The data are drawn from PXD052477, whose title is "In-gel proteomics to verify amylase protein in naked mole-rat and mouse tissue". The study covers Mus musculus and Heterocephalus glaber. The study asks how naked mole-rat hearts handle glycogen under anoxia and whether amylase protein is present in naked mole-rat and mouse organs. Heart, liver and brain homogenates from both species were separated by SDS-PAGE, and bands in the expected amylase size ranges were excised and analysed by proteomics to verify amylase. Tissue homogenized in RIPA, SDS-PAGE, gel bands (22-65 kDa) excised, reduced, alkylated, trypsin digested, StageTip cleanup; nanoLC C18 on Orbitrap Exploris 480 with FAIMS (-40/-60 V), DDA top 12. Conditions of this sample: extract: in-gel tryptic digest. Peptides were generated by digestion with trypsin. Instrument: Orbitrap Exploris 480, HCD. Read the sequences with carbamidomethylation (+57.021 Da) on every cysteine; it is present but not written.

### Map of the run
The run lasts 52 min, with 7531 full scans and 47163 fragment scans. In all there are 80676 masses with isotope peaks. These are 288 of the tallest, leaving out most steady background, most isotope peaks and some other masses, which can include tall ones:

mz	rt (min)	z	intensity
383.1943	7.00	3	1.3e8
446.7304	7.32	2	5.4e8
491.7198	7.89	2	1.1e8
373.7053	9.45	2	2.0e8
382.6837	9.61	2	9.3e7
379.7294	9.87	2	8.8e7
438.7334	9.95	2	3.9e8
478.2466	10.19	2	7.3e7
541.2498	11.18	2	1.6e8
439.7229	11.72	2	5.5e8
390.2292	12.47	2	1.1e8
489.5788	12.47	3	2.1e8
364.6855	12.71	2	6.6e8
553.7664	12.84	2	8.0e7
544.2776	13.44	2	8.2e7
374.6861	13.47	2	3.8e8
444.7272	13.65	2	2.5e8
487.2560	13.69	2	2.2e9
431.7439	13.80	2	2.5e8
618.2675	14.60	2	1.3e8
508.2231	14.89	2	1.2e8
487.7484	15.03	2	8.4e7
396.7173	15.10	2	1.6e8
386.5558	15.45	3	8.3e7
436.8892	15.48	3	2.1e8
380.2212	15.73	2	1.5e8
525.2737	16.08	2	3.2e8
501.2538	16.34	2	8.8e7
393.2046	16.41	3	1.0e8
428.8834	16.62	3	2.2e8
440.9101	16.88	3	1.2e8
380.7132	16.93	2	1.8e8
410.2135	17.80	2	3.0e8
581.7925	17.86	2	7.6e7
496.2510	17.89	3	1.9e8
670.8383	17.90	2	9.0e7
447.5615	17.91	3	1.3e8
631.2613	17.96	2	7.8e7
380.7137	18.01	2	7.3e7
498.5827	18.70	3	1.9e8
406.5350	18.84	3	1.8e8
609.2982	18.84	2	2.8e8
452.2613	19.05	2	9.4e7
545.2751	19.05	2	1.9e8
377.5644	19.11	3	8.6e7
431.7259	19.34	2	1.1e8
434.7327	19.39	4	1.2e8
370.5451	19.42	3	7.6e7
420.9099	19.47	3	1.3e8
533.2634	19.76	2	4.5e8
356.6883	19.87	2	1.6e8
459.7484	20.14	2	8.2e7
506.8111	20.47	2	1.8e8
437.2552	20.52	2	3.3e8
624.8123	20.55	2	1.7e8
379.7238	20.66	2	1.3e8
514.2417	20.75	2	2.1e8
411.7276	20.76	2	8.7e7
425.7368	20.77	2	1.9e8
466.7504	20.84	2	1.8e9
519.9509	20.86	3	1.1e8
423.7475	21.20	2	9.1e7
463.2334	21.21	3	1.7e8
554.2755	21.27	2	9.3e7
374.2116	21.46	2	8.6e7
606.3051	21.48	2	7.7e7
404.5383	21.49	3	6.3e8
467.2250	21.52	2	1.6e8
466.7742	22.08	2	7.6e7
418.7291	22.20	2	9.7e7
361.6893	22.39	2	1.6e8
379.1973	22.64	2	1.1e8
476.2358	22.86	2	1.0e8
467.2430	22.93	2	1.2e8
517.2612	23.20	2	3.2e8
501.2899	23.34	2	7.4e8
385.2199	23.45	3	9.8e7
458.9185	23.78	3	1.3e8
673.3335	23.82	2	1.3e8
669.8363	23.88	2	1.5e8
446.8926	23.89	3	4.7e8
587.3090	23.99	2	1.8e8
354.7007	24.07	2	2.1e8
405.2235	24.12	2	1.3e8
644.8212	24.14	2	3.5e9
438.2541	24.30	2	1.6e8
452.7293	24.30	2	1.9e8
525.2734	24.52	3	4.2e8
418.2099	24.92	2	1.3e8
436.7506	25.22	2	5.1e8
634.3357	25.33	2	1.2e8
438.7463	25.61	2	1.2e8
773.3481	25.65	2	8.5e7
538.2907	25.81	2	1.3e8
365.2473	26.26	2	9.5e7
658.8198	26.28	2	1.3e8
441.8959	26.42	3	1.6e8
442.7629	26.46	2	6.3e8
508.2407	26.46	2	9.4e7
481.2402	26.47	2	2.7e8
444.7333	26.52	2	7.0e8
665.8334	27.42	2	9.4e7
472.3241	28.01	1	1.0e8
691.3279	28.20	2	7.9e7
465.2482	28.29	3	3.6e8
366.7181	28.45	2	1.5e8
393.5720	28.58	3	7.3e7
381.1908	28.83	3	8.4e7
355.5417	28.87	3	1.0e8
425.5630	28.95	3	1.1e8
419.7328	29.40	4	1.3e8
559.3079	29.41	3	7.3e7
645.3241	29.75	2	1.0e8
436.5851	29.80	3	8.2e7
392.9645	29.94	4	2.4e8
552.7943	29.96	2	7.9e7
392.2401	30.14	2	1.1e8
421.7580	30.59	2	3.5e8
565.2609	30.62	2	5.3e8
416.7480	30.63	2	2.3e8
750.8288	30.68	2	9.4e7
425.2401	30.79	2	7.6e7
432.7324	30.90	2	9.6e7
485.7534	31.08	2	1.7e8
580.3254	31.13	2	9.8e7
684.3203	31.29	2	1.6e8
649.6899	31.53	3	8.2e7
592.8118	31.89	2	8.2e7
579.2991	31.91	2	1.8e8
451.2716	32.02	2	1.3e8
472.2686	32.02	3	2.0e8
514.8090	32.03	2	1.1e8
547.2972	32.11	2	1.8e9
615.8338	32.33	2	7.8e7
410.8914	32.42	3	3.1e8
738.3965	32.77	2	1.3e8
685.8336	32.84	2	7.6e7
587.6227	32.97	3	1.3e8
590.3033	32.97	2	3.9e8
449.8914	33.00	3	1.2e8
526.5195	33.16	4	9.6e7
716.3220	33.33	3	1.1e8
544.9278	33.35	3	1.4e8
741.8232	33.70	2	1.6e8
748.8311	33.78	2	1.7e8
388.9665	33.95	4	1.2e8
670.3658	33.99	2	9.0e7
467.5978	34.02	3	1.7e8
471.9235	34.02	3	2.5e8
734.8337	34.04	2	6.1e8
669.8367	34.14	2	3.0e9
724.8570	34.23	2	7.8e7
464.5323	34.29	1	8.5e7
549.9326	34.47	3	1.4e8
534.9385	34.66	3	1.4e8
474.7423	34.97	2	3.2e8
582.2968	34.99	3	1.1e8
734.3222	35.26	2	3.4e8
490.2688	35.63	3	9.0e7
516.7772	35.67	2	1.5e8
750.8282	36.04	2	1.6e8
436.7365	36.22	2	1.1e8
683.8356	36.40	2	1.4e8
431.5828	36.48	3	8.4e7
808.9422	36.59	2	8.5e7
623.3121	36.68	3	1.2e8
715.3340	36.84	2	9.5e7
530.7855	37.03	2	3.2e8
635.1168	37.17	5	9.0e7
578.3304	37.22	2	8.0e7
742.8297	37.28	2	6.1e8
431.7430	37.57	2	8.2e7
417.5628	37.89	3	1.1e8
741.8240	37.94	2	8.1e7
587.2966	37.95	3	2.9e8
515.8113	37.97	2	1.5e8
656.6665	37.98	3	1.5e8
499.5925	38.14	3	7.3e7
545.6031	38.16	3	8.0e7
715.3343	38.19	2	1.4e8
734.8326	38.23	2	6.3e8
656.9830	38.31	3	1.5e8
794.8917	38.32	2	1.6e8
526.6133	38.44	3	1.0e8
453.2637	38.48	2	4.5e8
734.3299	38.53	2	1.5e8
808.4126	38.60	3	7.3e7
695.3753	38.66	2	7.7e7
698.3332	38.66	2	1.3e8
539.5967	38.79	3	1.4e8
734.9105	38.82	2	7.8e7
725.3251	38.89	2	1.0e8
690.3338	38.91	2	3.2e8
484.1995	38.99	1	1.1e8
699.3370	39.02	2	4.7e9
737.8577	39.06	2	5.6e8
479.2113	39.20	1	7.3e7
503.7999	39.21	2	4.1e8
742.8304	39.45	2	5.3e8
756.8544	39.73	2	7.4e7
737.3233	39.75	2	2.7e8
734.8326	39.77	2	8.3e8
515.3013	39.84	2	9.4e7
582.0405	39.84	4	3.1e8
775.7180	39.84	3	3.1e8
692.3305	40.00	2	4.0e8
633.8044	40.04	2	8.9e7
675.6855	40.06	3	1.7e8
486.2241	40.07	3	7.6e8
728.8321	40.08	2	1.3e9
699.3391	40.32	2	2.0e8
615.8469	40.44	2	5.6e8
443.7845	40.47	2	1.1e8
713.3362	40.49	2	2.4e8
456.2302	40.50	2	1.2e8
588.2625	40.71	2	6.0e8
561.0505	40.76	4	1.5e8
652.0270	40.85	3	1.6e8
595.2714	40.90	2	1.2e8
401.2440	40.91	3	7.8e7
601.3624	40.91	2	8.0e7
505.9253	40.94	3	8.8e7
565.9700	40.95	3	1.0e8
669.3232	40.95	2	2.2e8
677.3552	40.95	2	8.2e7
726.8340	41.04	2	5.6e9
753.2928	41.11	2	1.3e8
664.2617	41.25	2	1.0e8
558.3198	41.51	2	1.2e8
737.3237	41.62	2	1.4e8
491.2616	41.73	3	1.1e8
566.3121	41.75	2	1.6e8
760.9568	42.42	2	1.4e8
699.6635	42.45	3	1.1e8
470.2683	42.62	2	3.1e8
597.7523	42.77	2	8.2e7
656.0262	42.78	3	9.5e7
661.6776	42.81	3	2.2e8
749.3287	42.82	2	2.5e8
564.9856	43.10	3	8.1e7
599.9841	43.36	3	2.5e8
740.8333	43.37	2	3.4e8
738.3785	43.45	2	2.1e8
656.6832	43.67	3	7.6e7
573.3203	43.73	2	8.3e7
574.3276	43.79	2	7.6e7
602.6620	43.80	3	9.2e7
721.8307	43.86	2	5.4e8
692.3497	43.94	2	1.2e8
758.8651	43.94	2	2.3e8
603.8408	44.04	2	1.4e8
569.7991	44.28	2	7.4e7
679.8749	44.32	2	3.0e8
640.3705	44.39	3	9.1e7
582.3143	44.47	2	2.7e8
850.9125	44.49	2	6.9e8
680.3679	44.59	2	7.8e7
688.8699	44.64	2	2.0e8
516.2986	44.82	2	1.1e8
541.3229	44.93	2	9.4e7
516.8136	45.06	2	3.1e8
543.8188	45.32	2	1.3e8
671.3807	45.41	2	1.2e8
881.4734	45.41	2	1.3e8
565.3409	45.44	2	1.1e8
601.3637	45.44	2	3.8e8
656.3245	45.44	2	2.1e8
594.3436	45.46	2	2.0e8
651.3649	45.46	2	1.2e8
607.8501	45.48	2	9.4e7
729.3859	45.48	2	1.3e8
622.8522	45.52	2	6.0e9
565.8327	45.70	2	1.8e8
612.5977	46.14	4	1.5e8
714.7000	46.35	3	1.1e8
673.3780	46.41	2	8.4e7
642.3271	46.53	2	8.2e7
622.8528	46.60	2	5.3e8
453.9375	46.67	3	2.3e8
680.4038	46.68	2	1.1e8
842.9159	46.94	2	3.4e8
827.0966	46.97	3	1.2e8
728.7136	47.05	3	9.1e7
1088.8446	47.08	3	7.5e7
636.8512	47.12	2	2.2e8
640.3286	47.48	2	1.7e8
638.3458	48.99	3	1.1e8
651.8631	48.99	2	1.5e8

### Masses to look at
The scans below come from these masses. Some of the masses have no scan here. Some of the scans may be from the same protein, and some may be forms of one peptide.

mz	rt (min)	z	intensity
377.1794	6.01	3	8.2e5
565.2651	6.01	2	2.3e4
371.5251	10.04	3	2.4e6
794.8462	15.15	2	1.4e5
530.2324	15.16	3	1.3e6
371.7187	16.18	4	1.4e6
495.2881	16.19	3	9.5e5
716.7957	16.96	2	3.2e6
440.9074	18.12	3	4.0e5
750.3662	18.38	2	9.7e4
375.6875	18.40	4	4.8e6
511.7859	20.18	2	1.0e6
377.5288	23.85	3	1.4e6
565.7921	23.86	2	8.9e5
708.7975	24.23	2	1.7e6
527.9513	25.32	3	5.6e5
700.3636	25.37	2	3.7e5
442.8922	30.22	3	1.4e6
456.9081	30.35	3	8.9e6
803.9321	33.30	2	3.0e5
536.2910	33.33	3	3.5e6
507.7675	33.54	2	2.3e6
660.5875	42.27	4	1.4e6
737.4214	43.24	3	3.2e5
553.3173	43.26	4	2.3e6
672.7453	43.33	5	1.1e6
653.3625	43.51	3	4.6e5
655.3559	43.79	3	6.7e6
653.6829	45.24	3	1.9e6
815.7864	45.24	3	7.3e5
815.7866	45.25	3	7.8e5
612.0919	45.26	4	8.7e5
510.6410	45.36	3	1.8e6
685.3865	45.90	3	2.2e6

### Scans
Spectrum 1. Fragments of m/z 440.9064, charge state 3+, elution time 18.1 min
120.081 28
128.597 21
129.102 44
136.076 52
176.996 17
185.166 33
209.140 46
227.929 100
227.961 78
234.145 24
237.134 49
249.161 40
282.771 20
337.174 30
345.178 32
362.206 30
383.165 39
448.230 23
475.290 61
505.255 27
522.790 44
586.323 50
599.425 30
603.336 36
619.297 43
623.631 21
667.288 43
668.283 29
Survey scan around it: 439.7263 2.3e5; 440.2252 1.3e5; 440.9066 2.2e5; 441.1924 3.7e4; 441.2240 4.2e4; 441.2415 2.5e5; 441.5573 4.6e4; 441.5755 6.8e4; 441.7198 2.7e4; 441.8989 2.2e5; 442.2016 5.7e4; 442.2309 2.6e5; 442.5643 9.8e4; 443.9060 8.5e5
Assignments:
* 234.145 = y2 +SK
* 362.206 = y3 +Q
* 475.290 = y4 +I
* 603.336 = y5 +Q
* 237.134 = b2 +HV
* 448.230 = b5 +PGG
* 505.255 = b6 +G
* 619.297 = b7 +N
* 129.102 = y1-H2O
* 345.178 = y3-NH3
* 586.323 = y5-NH3
* 209.140 = a2
* 383.165 = internal PGGGN
Suggested sequence: HVPGGGNVQIQSK
Chance of being right: 99%

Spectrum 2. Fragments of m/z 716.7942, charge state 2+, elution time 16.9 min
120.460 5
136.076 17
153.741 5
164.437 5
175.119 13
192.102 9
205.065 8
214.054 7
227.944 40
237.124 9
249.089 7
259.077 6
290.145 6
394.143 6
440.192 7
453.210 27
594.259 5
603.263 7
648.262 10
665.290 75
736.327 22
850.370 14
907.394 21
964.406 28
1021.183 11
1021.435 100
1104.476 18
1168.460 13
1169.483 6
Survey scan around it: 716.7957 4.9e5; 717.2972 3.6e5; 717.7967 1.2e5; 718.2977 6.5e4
Assignments:
* 175.119 = y1 +R
* 290.145 = y2 +D
* 453.210 = y3 +Y
* 665.290 = y5 +PD
* 736.327 = y6 +A
* 850.370 = y7 +N
* 907.394 = y8 +G
* 964.406 = y9 +G
* 1021.435 = y10 +G
* 1168.460 = y11 +M(ox)
* 648.262 = y5-NH3
* 1104.476 = y11-CH4SO
* 394.143 = b3-H2O
* 237.124 = a2
* 205.065 = internal M(ox)G
* 249.089 = internal TM(ox)
* 136.076 = Y immonium
Suggested sequence: YTM(ox)GGGNAPDYDR
Chance of being right: 99%

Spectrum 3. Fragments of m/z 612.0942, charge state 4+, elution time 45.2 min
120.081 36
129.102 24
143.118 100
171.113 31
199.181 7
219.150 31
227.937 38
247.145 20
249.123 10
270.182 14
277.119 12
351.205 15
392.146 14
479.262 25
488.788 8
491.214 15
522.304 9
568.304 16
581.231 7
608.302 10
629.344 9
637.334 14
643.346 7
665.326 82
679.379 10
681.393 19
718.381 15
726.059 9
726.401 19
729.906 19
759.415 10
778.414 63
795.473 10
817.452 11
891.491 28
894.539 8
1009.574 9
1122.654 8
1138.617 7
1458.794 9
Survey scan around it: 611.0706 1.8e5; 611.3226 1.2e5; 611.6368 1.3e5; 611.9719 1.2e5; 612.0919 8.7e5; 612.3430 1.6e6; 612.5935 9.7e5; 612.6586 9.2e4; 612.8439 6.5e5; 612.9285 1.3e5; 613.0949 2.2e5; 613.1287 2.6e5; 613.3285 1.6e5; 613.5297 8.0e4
Assignments:
* 351.205 = y3 +GFK
* 479.262 = y5 +GA
* 608.302 = y6 +E
* 665.326 = y7 +G
* 778.414 = y8 +I
* 891.491 = y9 +L
* 1458.794 = y14
* 729.906 = y14++
* 726.059 = y20+++
* 171.113 = b2 +GI
* 270.182 = b3 +V
* 129.102 = y1-H2O
* 143.118 = a2
* 219.150 = internal VF-CO
* 247.145 = internal VF
* 249.123 = internal FE-CO
* 277.119 = internal FE
* 392.146 = internal FED
* 491.214 = internal VFED
* 681.393 = internal PKENVL
* 120.081 = F immonium
Suggested sequence: GIVFEDVKVPKENVLIGEGAGFK
Chance of being right: 90%

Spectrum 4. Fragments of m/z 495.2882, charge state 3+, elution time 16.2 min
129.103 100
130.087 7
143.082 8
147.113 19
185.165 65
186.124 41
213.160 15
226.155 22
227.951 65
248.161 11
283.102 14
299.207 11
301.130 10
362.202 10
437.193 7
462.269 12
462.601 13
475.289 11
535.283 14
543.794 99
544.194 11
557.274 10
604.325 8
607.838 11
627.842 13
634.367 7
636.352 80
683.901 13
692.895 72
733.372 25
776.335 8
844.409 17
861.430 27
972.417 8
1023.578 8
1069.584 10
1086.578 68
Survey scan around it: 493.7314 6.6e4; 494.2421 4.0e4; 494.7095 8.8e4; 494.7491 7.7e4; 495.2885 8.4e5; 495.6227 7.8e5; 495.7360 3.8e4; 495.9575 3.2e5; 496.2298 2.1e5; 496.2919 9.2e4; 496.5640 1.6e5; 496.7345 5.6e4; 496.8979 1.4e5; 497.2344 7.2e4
Assignments:
* 147.113 = y1 +K
* 248.161 = y2 +T
* 362.202 = y3 +N
* 475.289 = y4 +L
* 604.325 = y5 +E
* 733.372 = y6 +E
* 861.430 = y7 +Q
* 1086.578 = y9 +PK
* 543.794 = y9++
* 607.838 = y10++ +K
* 636.352 = y11++ +G
* 692.895 = y12++ +L
* 462.269 = y12+++
* 213.160 = b2 +VL
* 129.103 = y1-H2O
* 130.087 = y1-NH3
* 844.409 = y7-NH3
* 535.283 = y9-NH3++
* 627.842 = y11-NH3++
* 185.165 = a2
* 186.124 = internal GK
* 226.155 = internal KP
* 299.207 = internal LGK
* 462.601 = y12+++ M+1
Suggested sequence: VLGKPKQEELNTK
Chance of being right: 99%

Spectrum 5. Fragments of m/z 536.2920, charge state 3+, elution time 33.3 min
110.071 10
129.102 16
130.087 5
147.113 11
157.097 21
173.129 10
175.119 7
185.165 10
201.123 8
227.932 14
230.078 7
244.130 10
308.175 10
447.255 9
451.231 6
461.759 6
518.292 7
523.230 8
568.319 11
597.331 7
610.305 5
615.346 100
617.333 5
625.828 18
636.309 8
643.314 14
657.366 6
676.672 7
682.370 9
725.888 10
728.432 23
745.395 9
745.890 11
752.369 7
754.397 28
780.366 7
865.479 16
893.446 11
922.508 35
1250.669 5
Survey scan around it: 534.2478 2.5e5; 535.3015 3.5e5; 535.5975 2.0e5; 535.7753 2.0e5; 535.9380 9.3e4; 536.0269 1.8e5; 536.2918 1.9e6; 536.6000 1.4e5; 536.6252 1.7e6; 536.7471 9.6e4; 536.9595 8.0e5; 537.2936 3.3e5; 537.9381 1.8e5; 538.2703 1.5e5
Assignments:
* 147.113 = y1 +K
* 447.255 = y5
* 518.292 = y6 +A
* 615.346 = y7 +P
* 308.175 = y7++
* 728.432 = y8 +L
* 865.479 = y9 +H
* 922.508 = y10 +G
* 461.759 = y10++
* 568.319 = y12++ +NV
* 625.828 = y13++ +D
* 682.370 = y14++ +L
* 725.888 = y15++ +S
* 754.397 = y16++ +G
* 157.097 = b2 +VG
* 244.130 = b3 +S
* 130.087 = y1-NH3
* 597.331 = y7-H2O
* 745.395 = y16-H2O++
* 745.890 = y16-NH3++
* 129.102 = a2
* 173.129 = internal SL-CO
* 201.123 = internal SL
* 230.078 = internal DN
* 110.071 = H immonium
Suggested sequence: VGSLDNVGHLPAGGSVK
Chance of being right: 99%

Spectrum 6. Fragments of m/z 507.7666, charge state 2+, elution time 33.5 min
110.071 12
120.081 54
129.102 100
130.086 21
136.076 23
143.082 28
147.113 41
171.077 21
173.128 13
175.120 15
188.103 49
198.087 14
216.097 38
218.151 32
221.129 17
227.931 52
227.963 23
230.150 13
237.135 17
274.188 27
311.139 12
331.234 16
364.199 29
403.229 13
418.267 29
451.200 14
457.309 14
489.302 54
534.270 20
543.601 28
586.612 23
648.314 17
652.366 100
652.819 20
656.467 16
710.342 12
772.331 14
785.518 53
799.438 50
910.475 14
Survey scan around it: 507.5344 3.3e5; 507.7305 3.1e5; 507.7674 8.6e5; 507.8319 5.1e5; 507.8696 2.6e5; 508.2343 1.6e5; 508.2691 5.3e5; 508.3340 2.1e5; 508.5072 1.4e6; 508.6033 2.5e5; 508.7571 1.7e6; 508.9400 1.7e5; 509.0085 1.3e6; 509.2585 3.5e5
Assignments:
* 147.113 = y1 +K
* 218.151 = y2 +A
* 331.234 = y3 +I
* 418.267 = y4 +S
* 489.302 = y5 +A
* 652.366 = y6 +Y
* 799.438 = y7 +F
* 216.097 = b2 +NT
* 129.102 = y1-H2O
* 130.086 = y1-NH3
* 198.087 = b2-H2O
* 188.103 = a2
* 311.139 = internal FY
* 120.081 = F immonium
* 136.076 = Y immonium
Suggested sequence: NTFYASIAK
Chance of being right: 99%

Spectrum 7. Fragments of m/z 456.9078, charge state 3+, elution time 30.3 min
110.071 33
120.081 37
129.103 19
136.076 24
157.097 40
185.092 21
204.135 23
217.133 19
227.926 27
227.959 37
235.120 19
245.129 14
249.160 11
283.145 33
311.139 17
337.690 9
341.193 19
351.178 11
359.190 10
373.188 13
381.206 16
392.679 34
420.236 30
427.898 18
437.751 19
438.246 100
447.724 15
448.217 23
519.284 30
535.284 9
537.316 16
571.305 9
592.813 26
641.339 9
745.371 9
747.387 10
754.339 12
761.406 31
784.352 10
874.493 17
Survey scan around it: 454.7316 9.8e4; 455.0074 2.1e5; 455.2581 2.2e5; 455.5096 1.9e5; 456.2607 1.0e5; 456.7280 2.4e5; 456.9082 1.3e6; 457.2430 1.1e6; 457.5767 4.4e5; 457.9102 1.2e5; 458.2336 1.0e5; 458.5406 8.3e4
Assignments:
* 204.135 = y2 +GK
* 341.193 = y3 +H
* 438.246 = y4 +P
* 537.316 = y5 +V
* 337.690 = y6++ +H
* 761.406 = y7 +S
* 381.206 = y7++
* 874.493 = y8 +L
* 437.751 = y8++
* 519.284 = y9++ +Y
* 592.813 = y10++ +F
* 641.339 = y11++ +P
* 427.898 = y11+++
* 185.092 = b2 +SP
* 129.103 = y1-H2O
* 420.236 = y4-H2O
* 157.097 = a2
* 217.133 = internal PF-CO
* 235.120 = internal PH
* 245.129 = internal PF
* 283.145 = internal FY-CO
* 311.139 = internal FY
* 745.371 = internal PFYLSH
* 110.071 = H immonium
* 120.081 = F immonium
* 136.076 = Y immonium
Suggested sequence: SPFYLSHVPHGK
Chance of being right: 99%

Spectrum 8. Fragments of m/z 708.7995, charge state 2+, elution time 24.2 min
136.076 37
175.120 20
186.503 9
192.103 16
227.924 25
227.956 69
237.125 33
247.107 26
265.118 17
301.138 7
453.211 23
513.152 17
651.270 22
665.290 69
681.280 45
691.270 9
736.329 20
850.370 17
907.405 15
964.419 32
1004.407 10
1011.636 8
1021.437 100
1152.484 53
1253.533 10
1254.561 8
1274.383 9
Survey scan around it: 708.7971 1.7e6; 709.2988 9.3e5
Against scan 2, this peptide measures about 15.99 Da lighter. Shared peaks include that scan's y1, y3, y5, y6, y7, y8, y9 and y10. Moved by the same mass: that scan's y11 to 1152.484.
Assignments:
* 175.120 = y1 +R
* 453.211 = y3 +YD
* 665.290 = y5 +PD
* 736.329 = y6 +A
* 850.370 = y7 +N
* 907.405 = y8 +G
* 964.419 = y9 +G
* 1021.437 = y10 +G
* 1152.484 = y11 +M
* 1253.533 = y12 +T
* 265.118 = b2 +YT
* 1004.407 = y10-NH3
* 247.107 = b2-H2O
* 237.125 = a2
* 136.076 = Y immonium
Suggested sequence: YTMGGGNAPDYDR
Chance of being right: 99%

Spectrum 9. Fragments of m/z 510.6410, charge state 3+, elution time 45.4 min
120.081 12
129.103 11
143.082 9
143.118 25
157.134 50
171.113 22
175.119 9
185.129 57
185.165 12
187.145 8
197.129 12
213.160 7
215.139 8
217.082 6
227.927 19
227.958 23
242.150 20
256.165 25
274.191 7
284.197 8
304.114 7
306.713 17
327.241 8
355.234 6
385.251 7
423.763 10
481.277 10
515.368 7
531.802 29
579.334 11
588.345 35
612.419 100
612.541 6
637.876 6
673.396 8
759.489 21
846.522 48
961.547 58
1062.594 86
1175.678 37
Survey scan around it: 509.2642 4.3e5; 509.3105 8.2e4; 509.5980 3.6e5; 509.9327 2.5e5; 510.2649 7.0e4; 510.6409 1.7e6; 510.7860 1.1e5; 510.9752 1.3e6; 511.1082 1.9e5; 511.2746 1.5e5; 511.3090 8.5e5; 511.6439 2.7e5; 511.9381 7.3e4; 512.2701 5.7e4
Assignments:
* 175.119 = y1 +R
* 274.191 = y2 +V
* 515.368 = y4 +LK
* 612.419 = y5 +P
* 306.713 = y5++
* 759.489 = y6 +F
* 846.522 = y7 +S
* 423.763 = y7++
* 961.547 = y8 +D
* 481.277 = y8++
* 1062.594 = y9 +T
* 531.802 = y9++
* 1175.678 = y10 +L
* 588.345 = y10++
* 637.876 = y11++ +V
* 673.396 = y12++ +A
* 185.129 = b2 +IA
* 256.165 = b3 +A
* 355.234 = b4 +V
* 385.251 = y3-NH3
* 579.334 = y10-H2O++
* 157.134 = a2
* 327.241 = a4
* 143.082 = internal AA
* 143.118 = internal AV-CO
* 171.113 = internal AV
* 185.165 = internal VL-CO
* 187.145 = internal LT-CO
* 197.129 = internal LT-H2O
* 213.160 = internal VL
* 215.139 = internal LT
* 217.082 = internal TD
* 242.150 = internal AAV
* 284.197 = internal AVL
* 304.114 = internal TDS
* 120.081 = F immonium
Suggested sequence: IAAVLTDSFPLKVR
Chance of being right: 99%

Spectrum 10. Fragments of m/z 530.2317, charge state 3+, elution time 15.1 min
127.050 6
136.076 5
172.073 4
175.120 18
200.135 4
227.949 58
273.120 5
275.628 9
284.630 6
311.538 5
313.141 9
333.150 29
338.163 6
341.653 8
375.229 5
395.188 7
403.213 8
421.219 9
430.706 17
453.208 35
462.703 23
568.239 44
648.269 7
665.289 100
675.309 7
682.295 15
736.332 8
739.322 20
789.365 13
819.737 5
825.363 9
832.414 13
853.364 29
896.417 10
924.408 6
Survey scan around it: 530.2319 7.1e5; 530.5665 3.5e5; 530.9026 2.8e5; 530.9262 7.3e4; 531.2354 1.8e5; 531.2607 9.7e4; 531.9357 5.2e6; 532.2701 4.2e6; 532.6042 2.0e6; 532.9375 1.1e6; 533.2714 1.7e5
Against scan 2, the neutral mass is about 156.10 Da heavier. Recurring here: scan 2's y1, y3, y5 and y6.
Assignments:
* 175.120 = y1 +R
* 453.208 = y3 +YD
* 568.239 = y4 +D
* 665.289 = y5 +P
* 333.150 = y5++
* 736.332 = y6 +A
* 421.219 = b3 +RYT
* 284.630 = b4++ +M(ox)
* 313.141 = b5++ +G
* 682.295 = b6 +G
* 341.653 = b6++
* 739.322 = b7 +G
* 853.364 = b8 +N
* 924.408 = b9 +A
* 462.703 = b9++
* 273.120 = y2-NH3
* 648.269 = y5-NH3
* 403.213 = b3-H2O
* 275.628 = b4-H2O++
* 789.365 = b8-CH4SO
* 825.363 = a8
* 172.073 = internal GN
* 136.076 = Y immonium
Suggested sequence: RYTM(ox)GGGNAPDYDR
Chance of being right: 99%

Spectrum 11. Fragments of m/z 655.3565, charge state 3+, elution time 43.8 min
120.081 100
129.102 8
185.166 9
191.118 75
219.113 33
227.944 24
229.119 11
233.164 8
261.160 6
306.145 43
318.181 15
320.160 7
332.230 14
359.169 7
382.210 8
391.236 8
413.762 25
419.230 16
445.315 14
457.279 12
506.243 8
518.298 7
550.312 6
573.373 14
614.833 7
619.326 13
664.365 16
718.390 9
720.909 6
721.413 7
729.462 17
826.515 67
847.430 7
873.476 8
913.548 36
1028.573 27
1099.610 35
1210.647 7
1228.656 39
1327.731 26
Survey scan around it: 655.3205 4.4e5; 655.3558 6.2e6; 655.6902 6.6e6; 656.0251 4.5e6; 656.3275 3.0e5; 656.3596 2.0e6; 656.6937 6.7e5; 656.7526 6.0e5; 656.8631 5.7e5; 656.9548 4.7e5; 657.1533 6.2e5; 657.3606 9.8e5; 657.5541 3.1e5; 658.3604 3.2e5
Assignments:
* 332.230 = y3 +GKK
* 445.315 = y4 +I
* 573.373 = y5 +Q
* 729.462 = y7 +GV
* 826.515 = y8 +P
* 413.762 = y8++
* 913.548 = y9 +S
* 457.279 = y9++
* 1028.573 = y10 +D
* 1099.610 = y11 +A
* 550.312 = y11++
* 1228.656 = y12 +E
* 614.833 = y12++
* 1327.731 = y13 +V
* 664.365 = y13++
* 720.909 = y14++ +I
* 873.476 = y17++ +TGF
* 219.113 = b2 +AF
* 320.160 = b3 +T
* 129.102 = y1-H2O
* 1210.647 = y12-H2O
* 359.169 = b4-H2O
* 506.243 = b5-H2O
* 619.326 = b6-H2O
* 718.390 = b7-H2O
* 847.430 = b8-H2O
* 191.118 = a2
* 229.119 = internal VE
* 233.164 = internal FI-CO
* 261.160 = internal FI
* 306.145 = internal FTG
* 318.181 = internal GFI
* 382.210 = internal PGVQ
* 419.230 = internal TGFI
* 120.081 = F immonium
* 721.413 = y14++ M+1
Suggested sequence: AFTGFIVEADSPGVQIGKK
Chance of being right: 99%

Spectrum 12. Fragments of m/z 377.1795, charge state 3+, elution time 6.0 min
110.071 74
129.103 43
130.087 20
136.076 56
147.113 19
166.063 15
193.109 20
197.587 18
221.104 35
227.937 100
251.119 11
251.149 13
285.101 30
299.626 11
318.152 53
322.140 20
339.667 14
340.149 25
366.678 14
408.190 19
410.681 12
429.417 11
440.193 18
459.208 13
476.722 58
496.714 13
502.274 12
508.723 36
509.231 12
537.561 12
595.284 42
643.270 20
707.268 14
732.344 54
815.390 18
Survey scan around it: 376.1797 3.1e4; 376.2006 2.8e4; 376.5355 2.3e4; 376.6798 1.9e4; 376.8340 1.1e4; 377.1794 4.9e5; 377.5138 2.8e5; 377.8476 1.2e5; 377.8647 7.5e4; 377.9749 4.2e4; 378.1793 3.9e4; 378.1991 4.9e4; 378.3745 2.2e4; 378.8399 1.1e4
Assignments:
* 147.113 = y1 +K
* 595.284 = y5
* 732.344 = y6 +H
* 366.678 = y6++
* 440.193 = y7++ +M(ox)
* 508.723 = y8++ +H
* 251.149 = b2 +IH
* 410.681 = b7++
* 129.103 = y1-H2O
* 130.087 = y1-NH3
* 476.722 = y8-CH4SO++
* 110.071 = H immonium
* 136.076 = Y immonium
Suggested sequence: IHM(ox)HGNNYK
Chance of being right: 99%

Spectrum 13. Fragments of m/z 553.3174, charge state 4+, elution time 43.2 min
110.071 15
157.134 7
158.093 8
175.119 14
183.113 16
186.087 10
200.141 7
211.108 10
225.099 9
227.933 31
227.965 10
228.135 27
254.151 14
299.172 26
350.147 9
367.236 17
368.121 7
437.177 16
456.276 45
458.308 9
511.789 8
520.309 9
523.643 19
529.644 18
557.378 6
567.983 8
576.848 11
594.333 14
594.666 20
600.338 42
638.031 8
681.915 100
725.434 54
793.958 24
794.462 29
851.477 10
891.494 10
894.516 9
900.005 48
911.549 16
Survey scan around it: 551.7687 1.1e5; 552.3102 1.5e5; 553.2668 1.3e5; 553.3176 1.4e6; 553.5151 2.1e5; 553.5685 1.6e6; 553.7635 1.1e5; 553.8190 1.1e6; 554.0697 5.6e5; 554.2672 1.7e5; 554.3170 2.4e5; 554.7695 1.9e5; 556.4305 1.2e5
Assignments:
* 175.119 = y1 +R
* 911.549 = y8
* 456.276 = y8++
* 520.309 = y9++ +Q
* 576.848 = y10++ +L
* 681.915 = y12++ +PL
* 725.434 = y13++ +S
* 793.958 = y14++ +H
* 529.644 = y14+++
* 851.477 = y15++ +D
* 567.983 = y15+++
* 900.005 = y16++ +P
* 600.338 = y16+++
* 638.031 = y17+++ +L
* 228.135 = b2 +LN
* 299.172 = b3 +A
* 158.093 = y1-NH3
* 894.516 = y8-NH3
* 511.789 = y9-NH3++
* 891.494 = y16-NH3++
* 211.108 = b2-NH3
* 200.141 = a2
* 186.087 = internal NA
* 225.099 = internal HS
* 350.147 = internal PDH
* 437.177 = internal PDHS
* 110.071 = H immonium
* 794.462 = y14++ M+1
Suggested sequence: LNALPDHSPLLQPGLAELRR
Chance of being right: 99%

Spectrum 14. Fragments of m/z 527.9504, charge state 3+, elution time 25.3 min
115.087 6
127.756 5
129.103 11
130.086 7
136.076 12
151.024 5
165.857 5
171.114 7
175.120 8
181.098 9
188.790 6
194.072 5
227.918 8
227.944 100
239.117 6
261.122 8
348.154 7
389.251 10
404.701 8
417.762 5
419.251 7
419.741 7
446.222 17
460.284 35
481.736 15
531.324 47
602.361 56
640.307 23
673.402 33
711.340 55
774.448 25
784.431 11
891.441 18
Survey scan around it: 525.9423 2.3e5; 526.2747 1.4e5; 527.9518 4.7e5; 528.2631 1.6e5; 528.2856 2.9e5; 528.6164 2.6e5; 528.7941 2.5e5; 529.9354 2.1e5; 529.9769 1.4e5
Assignments:
* 175.120 = y1 +R
* 389.251 = y3 +LT
* 460.284 = y4 +A
* 531.324 = y5 +A
* 602.361 = y6 +A
* 673.402 = y7 +A
* 774.448 = y8 +T
* 640.307 = b7
* 711.340 = b8 +A
* 404.701 = b9++ +P
* 891.441 = b10-H2O
* 446.222 = b10-H2O++
* 481.736 = b11-H2O++
Suggested sequence: TTTHAGAAPTAAAALTR
Chance of being right: 99%

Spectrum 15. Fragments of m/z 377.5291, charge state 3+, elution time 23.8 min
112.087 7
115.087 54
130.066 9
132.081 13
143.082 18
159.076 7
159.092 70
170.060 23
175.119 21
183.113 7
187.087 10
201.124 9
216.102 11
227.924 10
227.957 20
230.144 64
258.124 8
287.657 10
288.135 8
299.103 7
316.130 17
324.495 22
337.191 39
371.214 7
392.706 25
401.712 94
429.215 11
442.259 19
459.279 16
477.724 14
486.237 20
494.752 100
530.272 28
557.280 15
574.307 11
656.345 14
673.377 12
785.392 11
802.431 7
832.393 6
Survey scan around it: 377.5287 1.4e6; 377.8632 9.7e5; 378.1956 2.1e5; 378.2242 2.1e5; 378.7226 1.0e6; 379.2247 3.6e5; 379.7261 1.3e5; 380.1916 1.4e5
Assignments:
* 175.119 = y1 +R
* 459.279 = y4 +AGR
* 230.144 = y4++
* 574.307 = y5 +D
* 287.657 = y5++
* 673.377 = y6 +V
* 337.191 = y6++
* 401.712 = y7++ +E
* 494.752 = y8++ +W
* 530.272 = y9++ +A
* 143.082 = b2 +AA
* 557.280 = b5 +WEV
* 371.214 = y3-NH3
* 442.259 = y4-NH3
* 656.345 = y6-NH3
* 785.392 = y7-NH3
* 392.706 = y7-H2O++
* 486.237 = y8-NH3++
* 115.087 = a2
* 258.124 = internal AW
* 288.135 = internal WE-CO
* 316.130 = internal WE
* 112.087 = R-NH3 immonium
* 159.092 = W immonium
Suggested sequence: AAWEVDAGRR
Chance of being right: 99%

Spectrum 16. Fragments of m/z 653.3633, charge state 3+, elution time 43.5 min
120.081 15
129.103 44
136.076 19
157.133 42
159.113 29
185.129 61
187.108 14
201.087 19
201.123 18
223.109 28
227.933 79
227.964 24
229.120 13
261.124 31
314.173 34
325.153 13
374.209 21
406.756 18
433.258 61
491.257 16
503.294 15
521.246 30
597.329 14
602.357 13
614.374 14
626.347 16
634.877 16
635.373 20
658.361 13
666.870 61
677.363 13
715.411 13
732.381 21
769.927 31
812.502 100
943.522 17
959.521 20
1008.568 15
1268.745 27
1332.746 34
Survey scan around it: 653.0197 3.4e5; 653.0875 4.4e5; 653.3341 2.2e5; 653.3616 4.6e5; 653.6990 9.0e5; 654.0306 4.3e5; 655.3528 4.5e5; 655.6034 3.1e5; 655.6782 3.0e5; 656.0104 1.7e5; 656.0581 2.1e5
Assignments:
* 503.294 = y4
* 602.357 = y5 +V
* 812.502 = y7 +PL
* 406.756 = y7++
* 959.521 = y8 +M(ox)
* 1332.746 = y11 +PYL
* 666.870 = y11++
* 185.129 = b2 +IA
* 314.173 = b3 +E
* 626.347 = b7
* 129.103 = y1-H2O
* 1268.745 = y11-CH4SO
* 634.877 = y11-CH4SO++
* 658.361 = y11-NH3++
* 157.133 = a2
* 201.087 = internal AE
* 201.123 = internal EV-CO
* 229.120 = internal EV
* 261.124 = internal PY
* 374.209 = internal PYL
* 521.246 = internal PYLM(ox)
* 136.076 = Y immonium
* 635.373 = y11-CH4SO++ M+1
Suggested sequence: IAEVGGVPYLM(ox)PLVNNKK
Chance of being right: 90%

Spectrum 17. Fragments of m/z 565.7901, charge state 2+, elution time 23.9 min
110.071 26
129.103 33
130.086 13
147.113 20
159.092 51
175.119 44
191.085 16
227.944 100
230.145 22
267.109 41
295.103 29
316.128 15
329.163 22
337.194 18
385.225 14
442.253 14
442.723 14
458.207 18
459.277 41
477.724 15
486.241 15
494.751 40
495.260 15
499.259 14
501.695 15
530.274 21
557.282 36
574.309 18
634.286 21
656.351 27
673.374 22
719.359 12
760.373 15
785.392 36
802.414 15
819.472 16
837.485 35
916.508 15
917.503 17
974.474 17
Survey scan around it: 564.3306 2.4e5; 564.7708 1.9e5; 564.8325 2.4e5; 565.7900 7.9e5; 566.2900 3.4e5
Same neutral mass as scan 15, at another charge and at about the same time. Shared peaks include scan 15's b5, y1, y4, y5, y6, y6++, y8++ and y9++.
Assignments:
* 175.119 = y1 +R
* 459.277 = y4 +AGR
* 574.309 = y5 +D
* 673.374 = y6 +V
* 337.194 = y6++
* 802.414 = y7 +E
* 494.751 = y8++ +W
* 530.274 = y9++ +A
* 329.163 = b3 +AAW
* 458.207 = b4 +E
* 557.282 = b5 +V
* 442.253 = y4-NH3
* 656.351 = y6-NH3
* 785.392 = y7-NH3
* 486.241 = y8-NH3++
* 159.092 = W immonium
Suggested sequence: AAWEVDAGRR
Chance of being right: 99%

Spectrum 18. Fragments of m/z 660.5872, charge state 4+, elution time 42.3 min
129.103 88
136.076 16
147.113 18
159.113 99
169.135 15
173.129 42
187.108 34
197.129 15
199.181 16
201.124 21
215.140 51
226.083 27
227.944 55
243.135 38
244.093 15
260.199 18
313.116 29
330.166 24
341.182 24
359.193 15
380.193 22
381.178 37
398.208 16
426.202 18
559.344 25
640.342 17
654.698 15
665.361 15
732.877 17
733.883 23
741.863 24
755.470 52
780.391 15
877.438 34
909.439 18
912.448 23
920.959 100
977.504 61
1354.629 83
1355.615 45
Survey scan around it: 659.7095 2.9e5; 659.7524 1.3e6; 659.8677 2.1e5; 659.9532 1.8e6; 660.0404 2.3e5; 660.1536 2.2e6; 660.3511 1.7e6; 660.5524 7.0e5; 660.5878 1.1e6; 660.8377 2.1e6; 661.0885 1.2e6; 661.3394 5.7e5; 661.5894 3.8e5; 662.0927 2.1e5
Assignments:
* 147.113 = y1 +K
* 665.361 = y5
* 780.391 = y6 +D
* 909.439 = y7 +E
* 1354.629 = y11
* 741.863 = y12++ +K
* 877.438 = y15++ +GTI
* 920.959 = y16++ +S
* 977.504 = y17++ +L
* 244.093 = b2 +EN
* 129.103 = y1-H2O
* 912.448 = y16-NH3++
* 226.083 = b2-H2O
* 313.116 = b3-H2O
* 426.202 = b4-H2O
* 330.166 = internal SIE
* 359.193 = internal LSGT
* 136.076 = Y immonium
Suggested sequence: ENSIEILSGTIKPYNAEDNEKFK
Chance of being right: 90%

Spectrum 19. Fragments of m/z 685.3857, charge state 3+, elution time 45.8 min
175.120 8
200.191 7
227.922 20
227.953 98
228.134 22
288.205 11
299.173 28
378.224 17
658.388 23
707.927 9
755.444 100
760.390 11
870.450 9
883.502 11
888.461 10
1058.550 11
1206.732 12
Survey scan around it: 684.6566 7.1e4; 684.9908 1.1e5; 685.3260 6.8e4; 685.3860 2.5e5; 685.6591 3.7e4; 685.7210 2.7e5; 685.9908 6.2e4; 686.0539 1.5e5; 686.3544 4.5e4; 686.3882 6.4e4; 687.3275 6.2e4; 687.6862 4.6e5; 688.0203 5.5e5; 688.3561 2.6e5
Against scan 13, the neutral mass is about 156.11 Da lighter. Recurring here: that scan's b2, b3 and y1. Shifted by that mass, divided by the ion's charge: that scan's y8 to 755.444 (y7 here), y8++ to 378.224 (y7++ here).
Assignments:
* 175.120 = y1 +R
* 288.205 = y2 +L
* 658.388 = y6
* 755.444 = y7 +P
* 378.224 = y7++
* 883.502 = y8 +Q
* 1206.732 = y11 +PLL
* 228.134 = b2 +LN
* 299.173 = b3 +A
* 1058.550 = b10
Suggested sequence: LNALPDHSPLLQPGLAELR
Chance of being right: 99%

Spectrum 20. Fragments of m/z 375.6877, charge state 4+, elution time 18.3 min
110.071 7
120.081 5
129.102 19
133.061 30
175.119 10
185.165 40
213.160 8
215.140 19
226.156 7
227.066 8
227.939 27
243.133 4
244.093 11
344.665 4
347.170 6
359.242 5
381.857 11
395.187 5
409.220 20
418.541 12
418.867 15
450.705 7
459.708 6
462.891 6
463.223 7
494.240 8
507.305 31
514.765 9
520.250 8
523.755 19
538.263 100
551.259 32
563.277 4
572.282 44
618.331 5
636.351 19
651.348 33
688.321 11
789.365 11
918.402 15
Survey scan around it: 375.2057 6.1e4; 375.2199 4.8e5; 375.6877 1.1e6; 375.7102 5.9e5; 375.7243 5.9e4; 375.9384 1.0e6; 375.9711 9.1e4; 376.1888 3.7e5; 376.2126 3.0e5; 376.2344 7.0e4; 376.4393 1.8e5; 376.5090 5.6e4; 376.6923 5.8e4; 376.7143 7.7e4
Assignments:
* 347.170 = y3 +GRD
* 494.240 = y4 +F
* 551.259 = y5 +G
* 688.321 = y6 +H
* 344.665 = y6++
* 789.365 = y7 +T
* 395.187 = y7++
* 918.402 = y8 +E
* 459.708 = y8++
* 523.755 = y9++ +K
* 572.282 = y10++ +P
* 381.857 = y10+++
* 462.891 = y12+++ +DQ
* 450.705 = y8-H2O++
* 563.277 = y10-H2O++
* 110.071 = H immonium
* 120.081 = F immonium
* 463.223 = y12+++ M+1
Suggested sequence: IDQPKETHGFGRD
Chance of being right: 99%

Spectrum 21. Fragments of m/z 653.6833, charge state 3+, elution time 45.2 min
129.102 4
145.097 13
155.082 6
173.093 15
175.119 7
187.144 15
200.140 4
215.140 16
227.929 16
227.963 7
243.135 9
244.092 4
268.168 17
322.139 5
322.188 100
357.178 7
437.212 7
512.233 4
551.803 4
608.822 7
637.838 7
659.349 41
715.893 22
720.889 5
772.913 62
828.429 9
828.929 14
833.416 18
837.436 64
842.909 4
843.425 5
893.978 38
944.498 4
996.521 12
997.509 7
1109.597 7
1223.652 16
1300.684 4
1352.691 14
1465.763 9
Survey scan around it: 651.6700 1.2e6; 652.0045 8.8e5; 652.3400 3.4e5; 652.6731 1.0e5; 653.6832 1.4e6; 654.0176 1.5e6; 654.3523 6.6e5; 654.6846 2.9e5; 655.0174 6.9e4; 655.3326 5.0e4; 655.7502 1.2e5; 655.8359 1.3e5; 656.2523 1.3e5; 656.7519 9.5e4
Assignments:
* 175.119 = y1 +R
* 322.188 = y2 +F
* 437.212 = y3 +D
* 833.416 = y7
* 551.803 = y9++ +LR
* 608.822 = y10++ +N
* 659.349 = y11++ +T
* 715.893 = y12++ +I
* 772.913 = y13++ +N
* 837.436 = y14++ +E
* 893.978 = y15++ +L
* 944.498 = y16++ +T
* 173.093 = b2 +AT
* 828.429 = y14-H2O++
* 828.929 = y14-NH3++
* 155.082 = b2-H2O
* 268.168 = b3-H2O
* 512.233 = b5-NH3
* 1109.597 = b10-NH3
* 145.097 = a2
* 187.144 = internal TL-CO
* 215.140 = internal TL
* 243.135 = internal LE
* 244.092 = internal EN
* 357.178 = internal LEN
Suggested sequence: ATLENITNLRPLGEDFR
Chance of being right: 99%

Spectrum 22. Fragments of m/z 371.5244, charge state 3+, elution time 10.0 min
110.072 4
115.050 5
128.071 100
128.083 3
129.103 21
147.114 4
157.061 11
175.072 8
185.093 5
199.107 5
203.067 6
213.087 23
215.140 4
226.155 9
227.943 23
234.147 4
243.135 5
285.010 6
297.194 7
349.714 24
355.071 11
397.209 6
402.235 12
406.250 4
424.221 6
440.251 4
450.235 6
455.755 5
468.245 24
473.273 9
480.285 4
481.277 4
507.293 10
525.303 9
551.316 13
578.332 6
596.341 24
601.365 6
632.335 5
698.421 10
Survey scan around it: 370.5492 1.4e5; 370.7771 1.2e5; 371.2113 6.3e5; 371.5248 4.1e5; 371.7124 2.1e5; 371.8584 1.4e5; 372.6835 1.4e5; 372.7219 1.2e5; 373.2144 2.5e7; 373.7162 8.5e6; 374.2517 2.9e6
Assignments:
* 147.114 = y1 +K
* 234.147 = y2 +S
* 402.235 = y4 +PA
* 473.273 = y5 +A
* 601.365 = y6 +K
* 698.421 = y7 +P
* 349.714 = y7++
* 455.755 = y9++ +PD
* 203.067 = b2 +SD
* 129.103 = y1-H2O
* 175.072 = a2
Suggested sequence: SDPDPKAPASK
Chance of being right: 99%

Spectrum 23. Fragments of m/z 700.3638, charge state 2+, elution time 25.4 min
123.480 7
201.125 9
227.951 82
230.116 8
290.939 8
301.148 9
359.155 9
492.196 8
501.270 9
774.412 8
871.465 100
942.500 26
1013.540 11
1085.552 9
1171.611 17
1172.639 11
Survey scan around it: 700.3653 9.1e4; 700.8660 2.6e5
Assignments:
* 774.412 = y8
* 871.465 = y9 +P
* 942.500 = y10 +A
* 1013.540 = y11 +A
* 1171.611 = y13 +SA
* 201.125 = a2
* 230.116 = internal SAA
* 359.155 = internal ESAA
Suggested sequence: VESAAAPASLGPSSR
Chance of being right: 90%

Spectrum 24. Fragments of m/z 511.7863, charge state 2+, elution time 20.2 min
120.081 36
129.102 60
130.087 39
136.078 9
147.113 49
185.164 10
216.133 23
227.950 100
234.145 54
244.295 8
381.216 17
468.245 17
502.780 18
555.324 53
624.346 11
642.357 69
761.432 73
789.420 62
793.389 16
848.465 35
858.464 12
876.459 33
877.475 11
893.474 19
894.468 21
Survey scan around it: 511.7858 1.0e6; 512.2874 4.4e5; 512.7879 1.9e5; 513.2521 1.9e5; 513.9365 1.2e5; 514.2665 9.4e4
Assignments: nothing assigned
Suggested sequence: unassigned

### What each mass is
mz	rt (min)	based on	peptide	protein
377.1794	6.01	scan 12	IHM(ox)HGNNYK	Ttpa
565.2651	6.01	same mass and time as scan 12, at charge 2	IHM(ox)HGNNYK	Ttpa
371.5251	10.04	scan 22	SDPDPKAPASK	Acadm
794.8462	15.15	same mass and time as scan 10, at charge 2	RYTM(ox)GGGNAPDYDR	Glutathione S-transferase (A0AAX6PK27)
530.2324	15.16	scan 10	RYTM(ox)GGGNAPDYDR	Glutathione S-transferase (A0AAX6PK27)
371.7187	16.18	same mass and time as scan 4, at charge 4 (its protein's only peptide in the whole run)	VLGKPKQEELNTK	MYL3 (rests on one peptide)
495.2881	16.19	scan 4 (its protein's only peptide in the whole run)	VLGKPKQEELNTK	MYL3 (rests on one peptide)
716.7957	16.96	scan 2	YTM(ox)GGGNAPDYDR	Glutathione S-transferase (A0AAX6PK27)
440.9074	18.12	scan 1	HVPGGGNVQIQSK	Map4
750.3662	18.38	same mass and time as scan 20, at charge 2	IDQPKETHGFGRD	CUNH11orf54
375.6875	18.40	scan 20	IDQPKETHGFGRD	CUNH11orf54
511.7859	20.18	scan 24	unlabelled	-
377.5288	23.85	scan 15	AAWEVDAGRR	Acadm
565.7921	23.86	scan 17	AAWEVDAGRR	Acadm
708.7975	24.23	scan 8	YTMGGGNAPDYDR	Glutathione S-transferase (A0AAX6PK27)
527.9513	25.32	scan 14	TTTHAGAAPTAAAALTR	Map4
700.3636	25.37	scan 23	VESAAAPASLGPSSR	Map4
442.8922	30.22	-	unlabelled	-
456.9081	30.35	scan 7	SPFYLSHVPHGK	Gys2
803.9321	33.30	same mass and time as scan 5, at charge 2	VGSLDNVGHLPAGGSVK	Map4
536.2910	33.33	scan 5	VGSLDNVGHLPAGGSVK	Map4
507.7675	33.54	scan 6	NTFYASIAK	Acadm
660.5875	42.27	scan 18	ENSIEILSGTIKPYNAEDNEKFK	CXXC motif containing zinc binding protein (G5C9K7)
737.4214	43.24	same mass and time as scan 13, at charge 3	LNALPDHSPLLQPGLAELRR	Ttpa
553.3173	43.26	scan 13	LNALPDHSPLLQPGLAELRR	Ttpa
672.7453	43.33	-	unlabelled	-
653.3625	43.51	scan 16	IAEVGGVPYLM(ox)PLVNNKK	CUNH11orf54
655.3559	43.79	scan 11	AFTGFIVEADSPGVQIGKK	Acadm
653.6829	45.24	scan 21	ATLENITNLRPLGEDFR	CXXC motif containing zinc binding protein (G5C9K7)
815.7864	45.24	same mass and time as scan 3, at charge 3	GIVFEDVKVPKENVLIGEGAGFK	Acadm
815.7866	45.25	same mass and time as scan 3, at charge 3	GIVFEDVKVPKENVLIGEGAGFK	Acadm
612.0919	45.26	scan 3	GIVFEDVKVPKENVLIGEGAGFK	Acadm
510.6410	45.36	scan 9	IAAVLTDSFPLKVR	Ttpa
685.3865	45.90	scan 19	LNALPDHSPLLQPGLAELR	Ttpa

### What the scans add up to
- Scans 1, 5, 14 and 23: 4 peptides of Microtubule-associated protein (Map4, A0AAX6NR43, Heterocephalus glaber). These scans cover residues 1889-1903, 1951-1967, 2094-2106 and 2154-2170 of its 2245 residues.
- Scans 2, 8 and 10: 2 peptides of Glutathione S-transferase (LOC101705794, A0AAX6PK27, Heterocephalus glaber). These scans cover residues 32-45 of its 220 residues.
- Scans 3, 6, 11, 15, 17 and 22: 5 peptides of Medium-chain specific acyl-CoA dehydrogenase, mitochondrial (Acadm, A0AAX6P1B5, Heterocephalus glaber). These scans cover residues 207-236, 249-271 and 340-358 of its 421 residues.
- Scans 9, 12, 13 and 19: 4 peptides of Alpha-tocopherol transfer protein (Ttpa, G5BIT1, Heterocephalus glaber). These scans cover residues 14-33, 179-192 and 222-230 of its 278 residues.
- Scans 16 and 20: 2 peptides of Ester hydrolase C11orf54 (CUNH11orf54, A0A0N8ESR7, Heterocephalus glaber). These scans cover residues 60-77 and 304-316 of its 316 residues.
- Scans 18 and 21: 2 peptides of CXXC motif containing zinc binding protein (GW7_12335, G5C9K7, Heterocephalus glaber). These scans cover residues 8-24 and 71-93 of its 158 residues.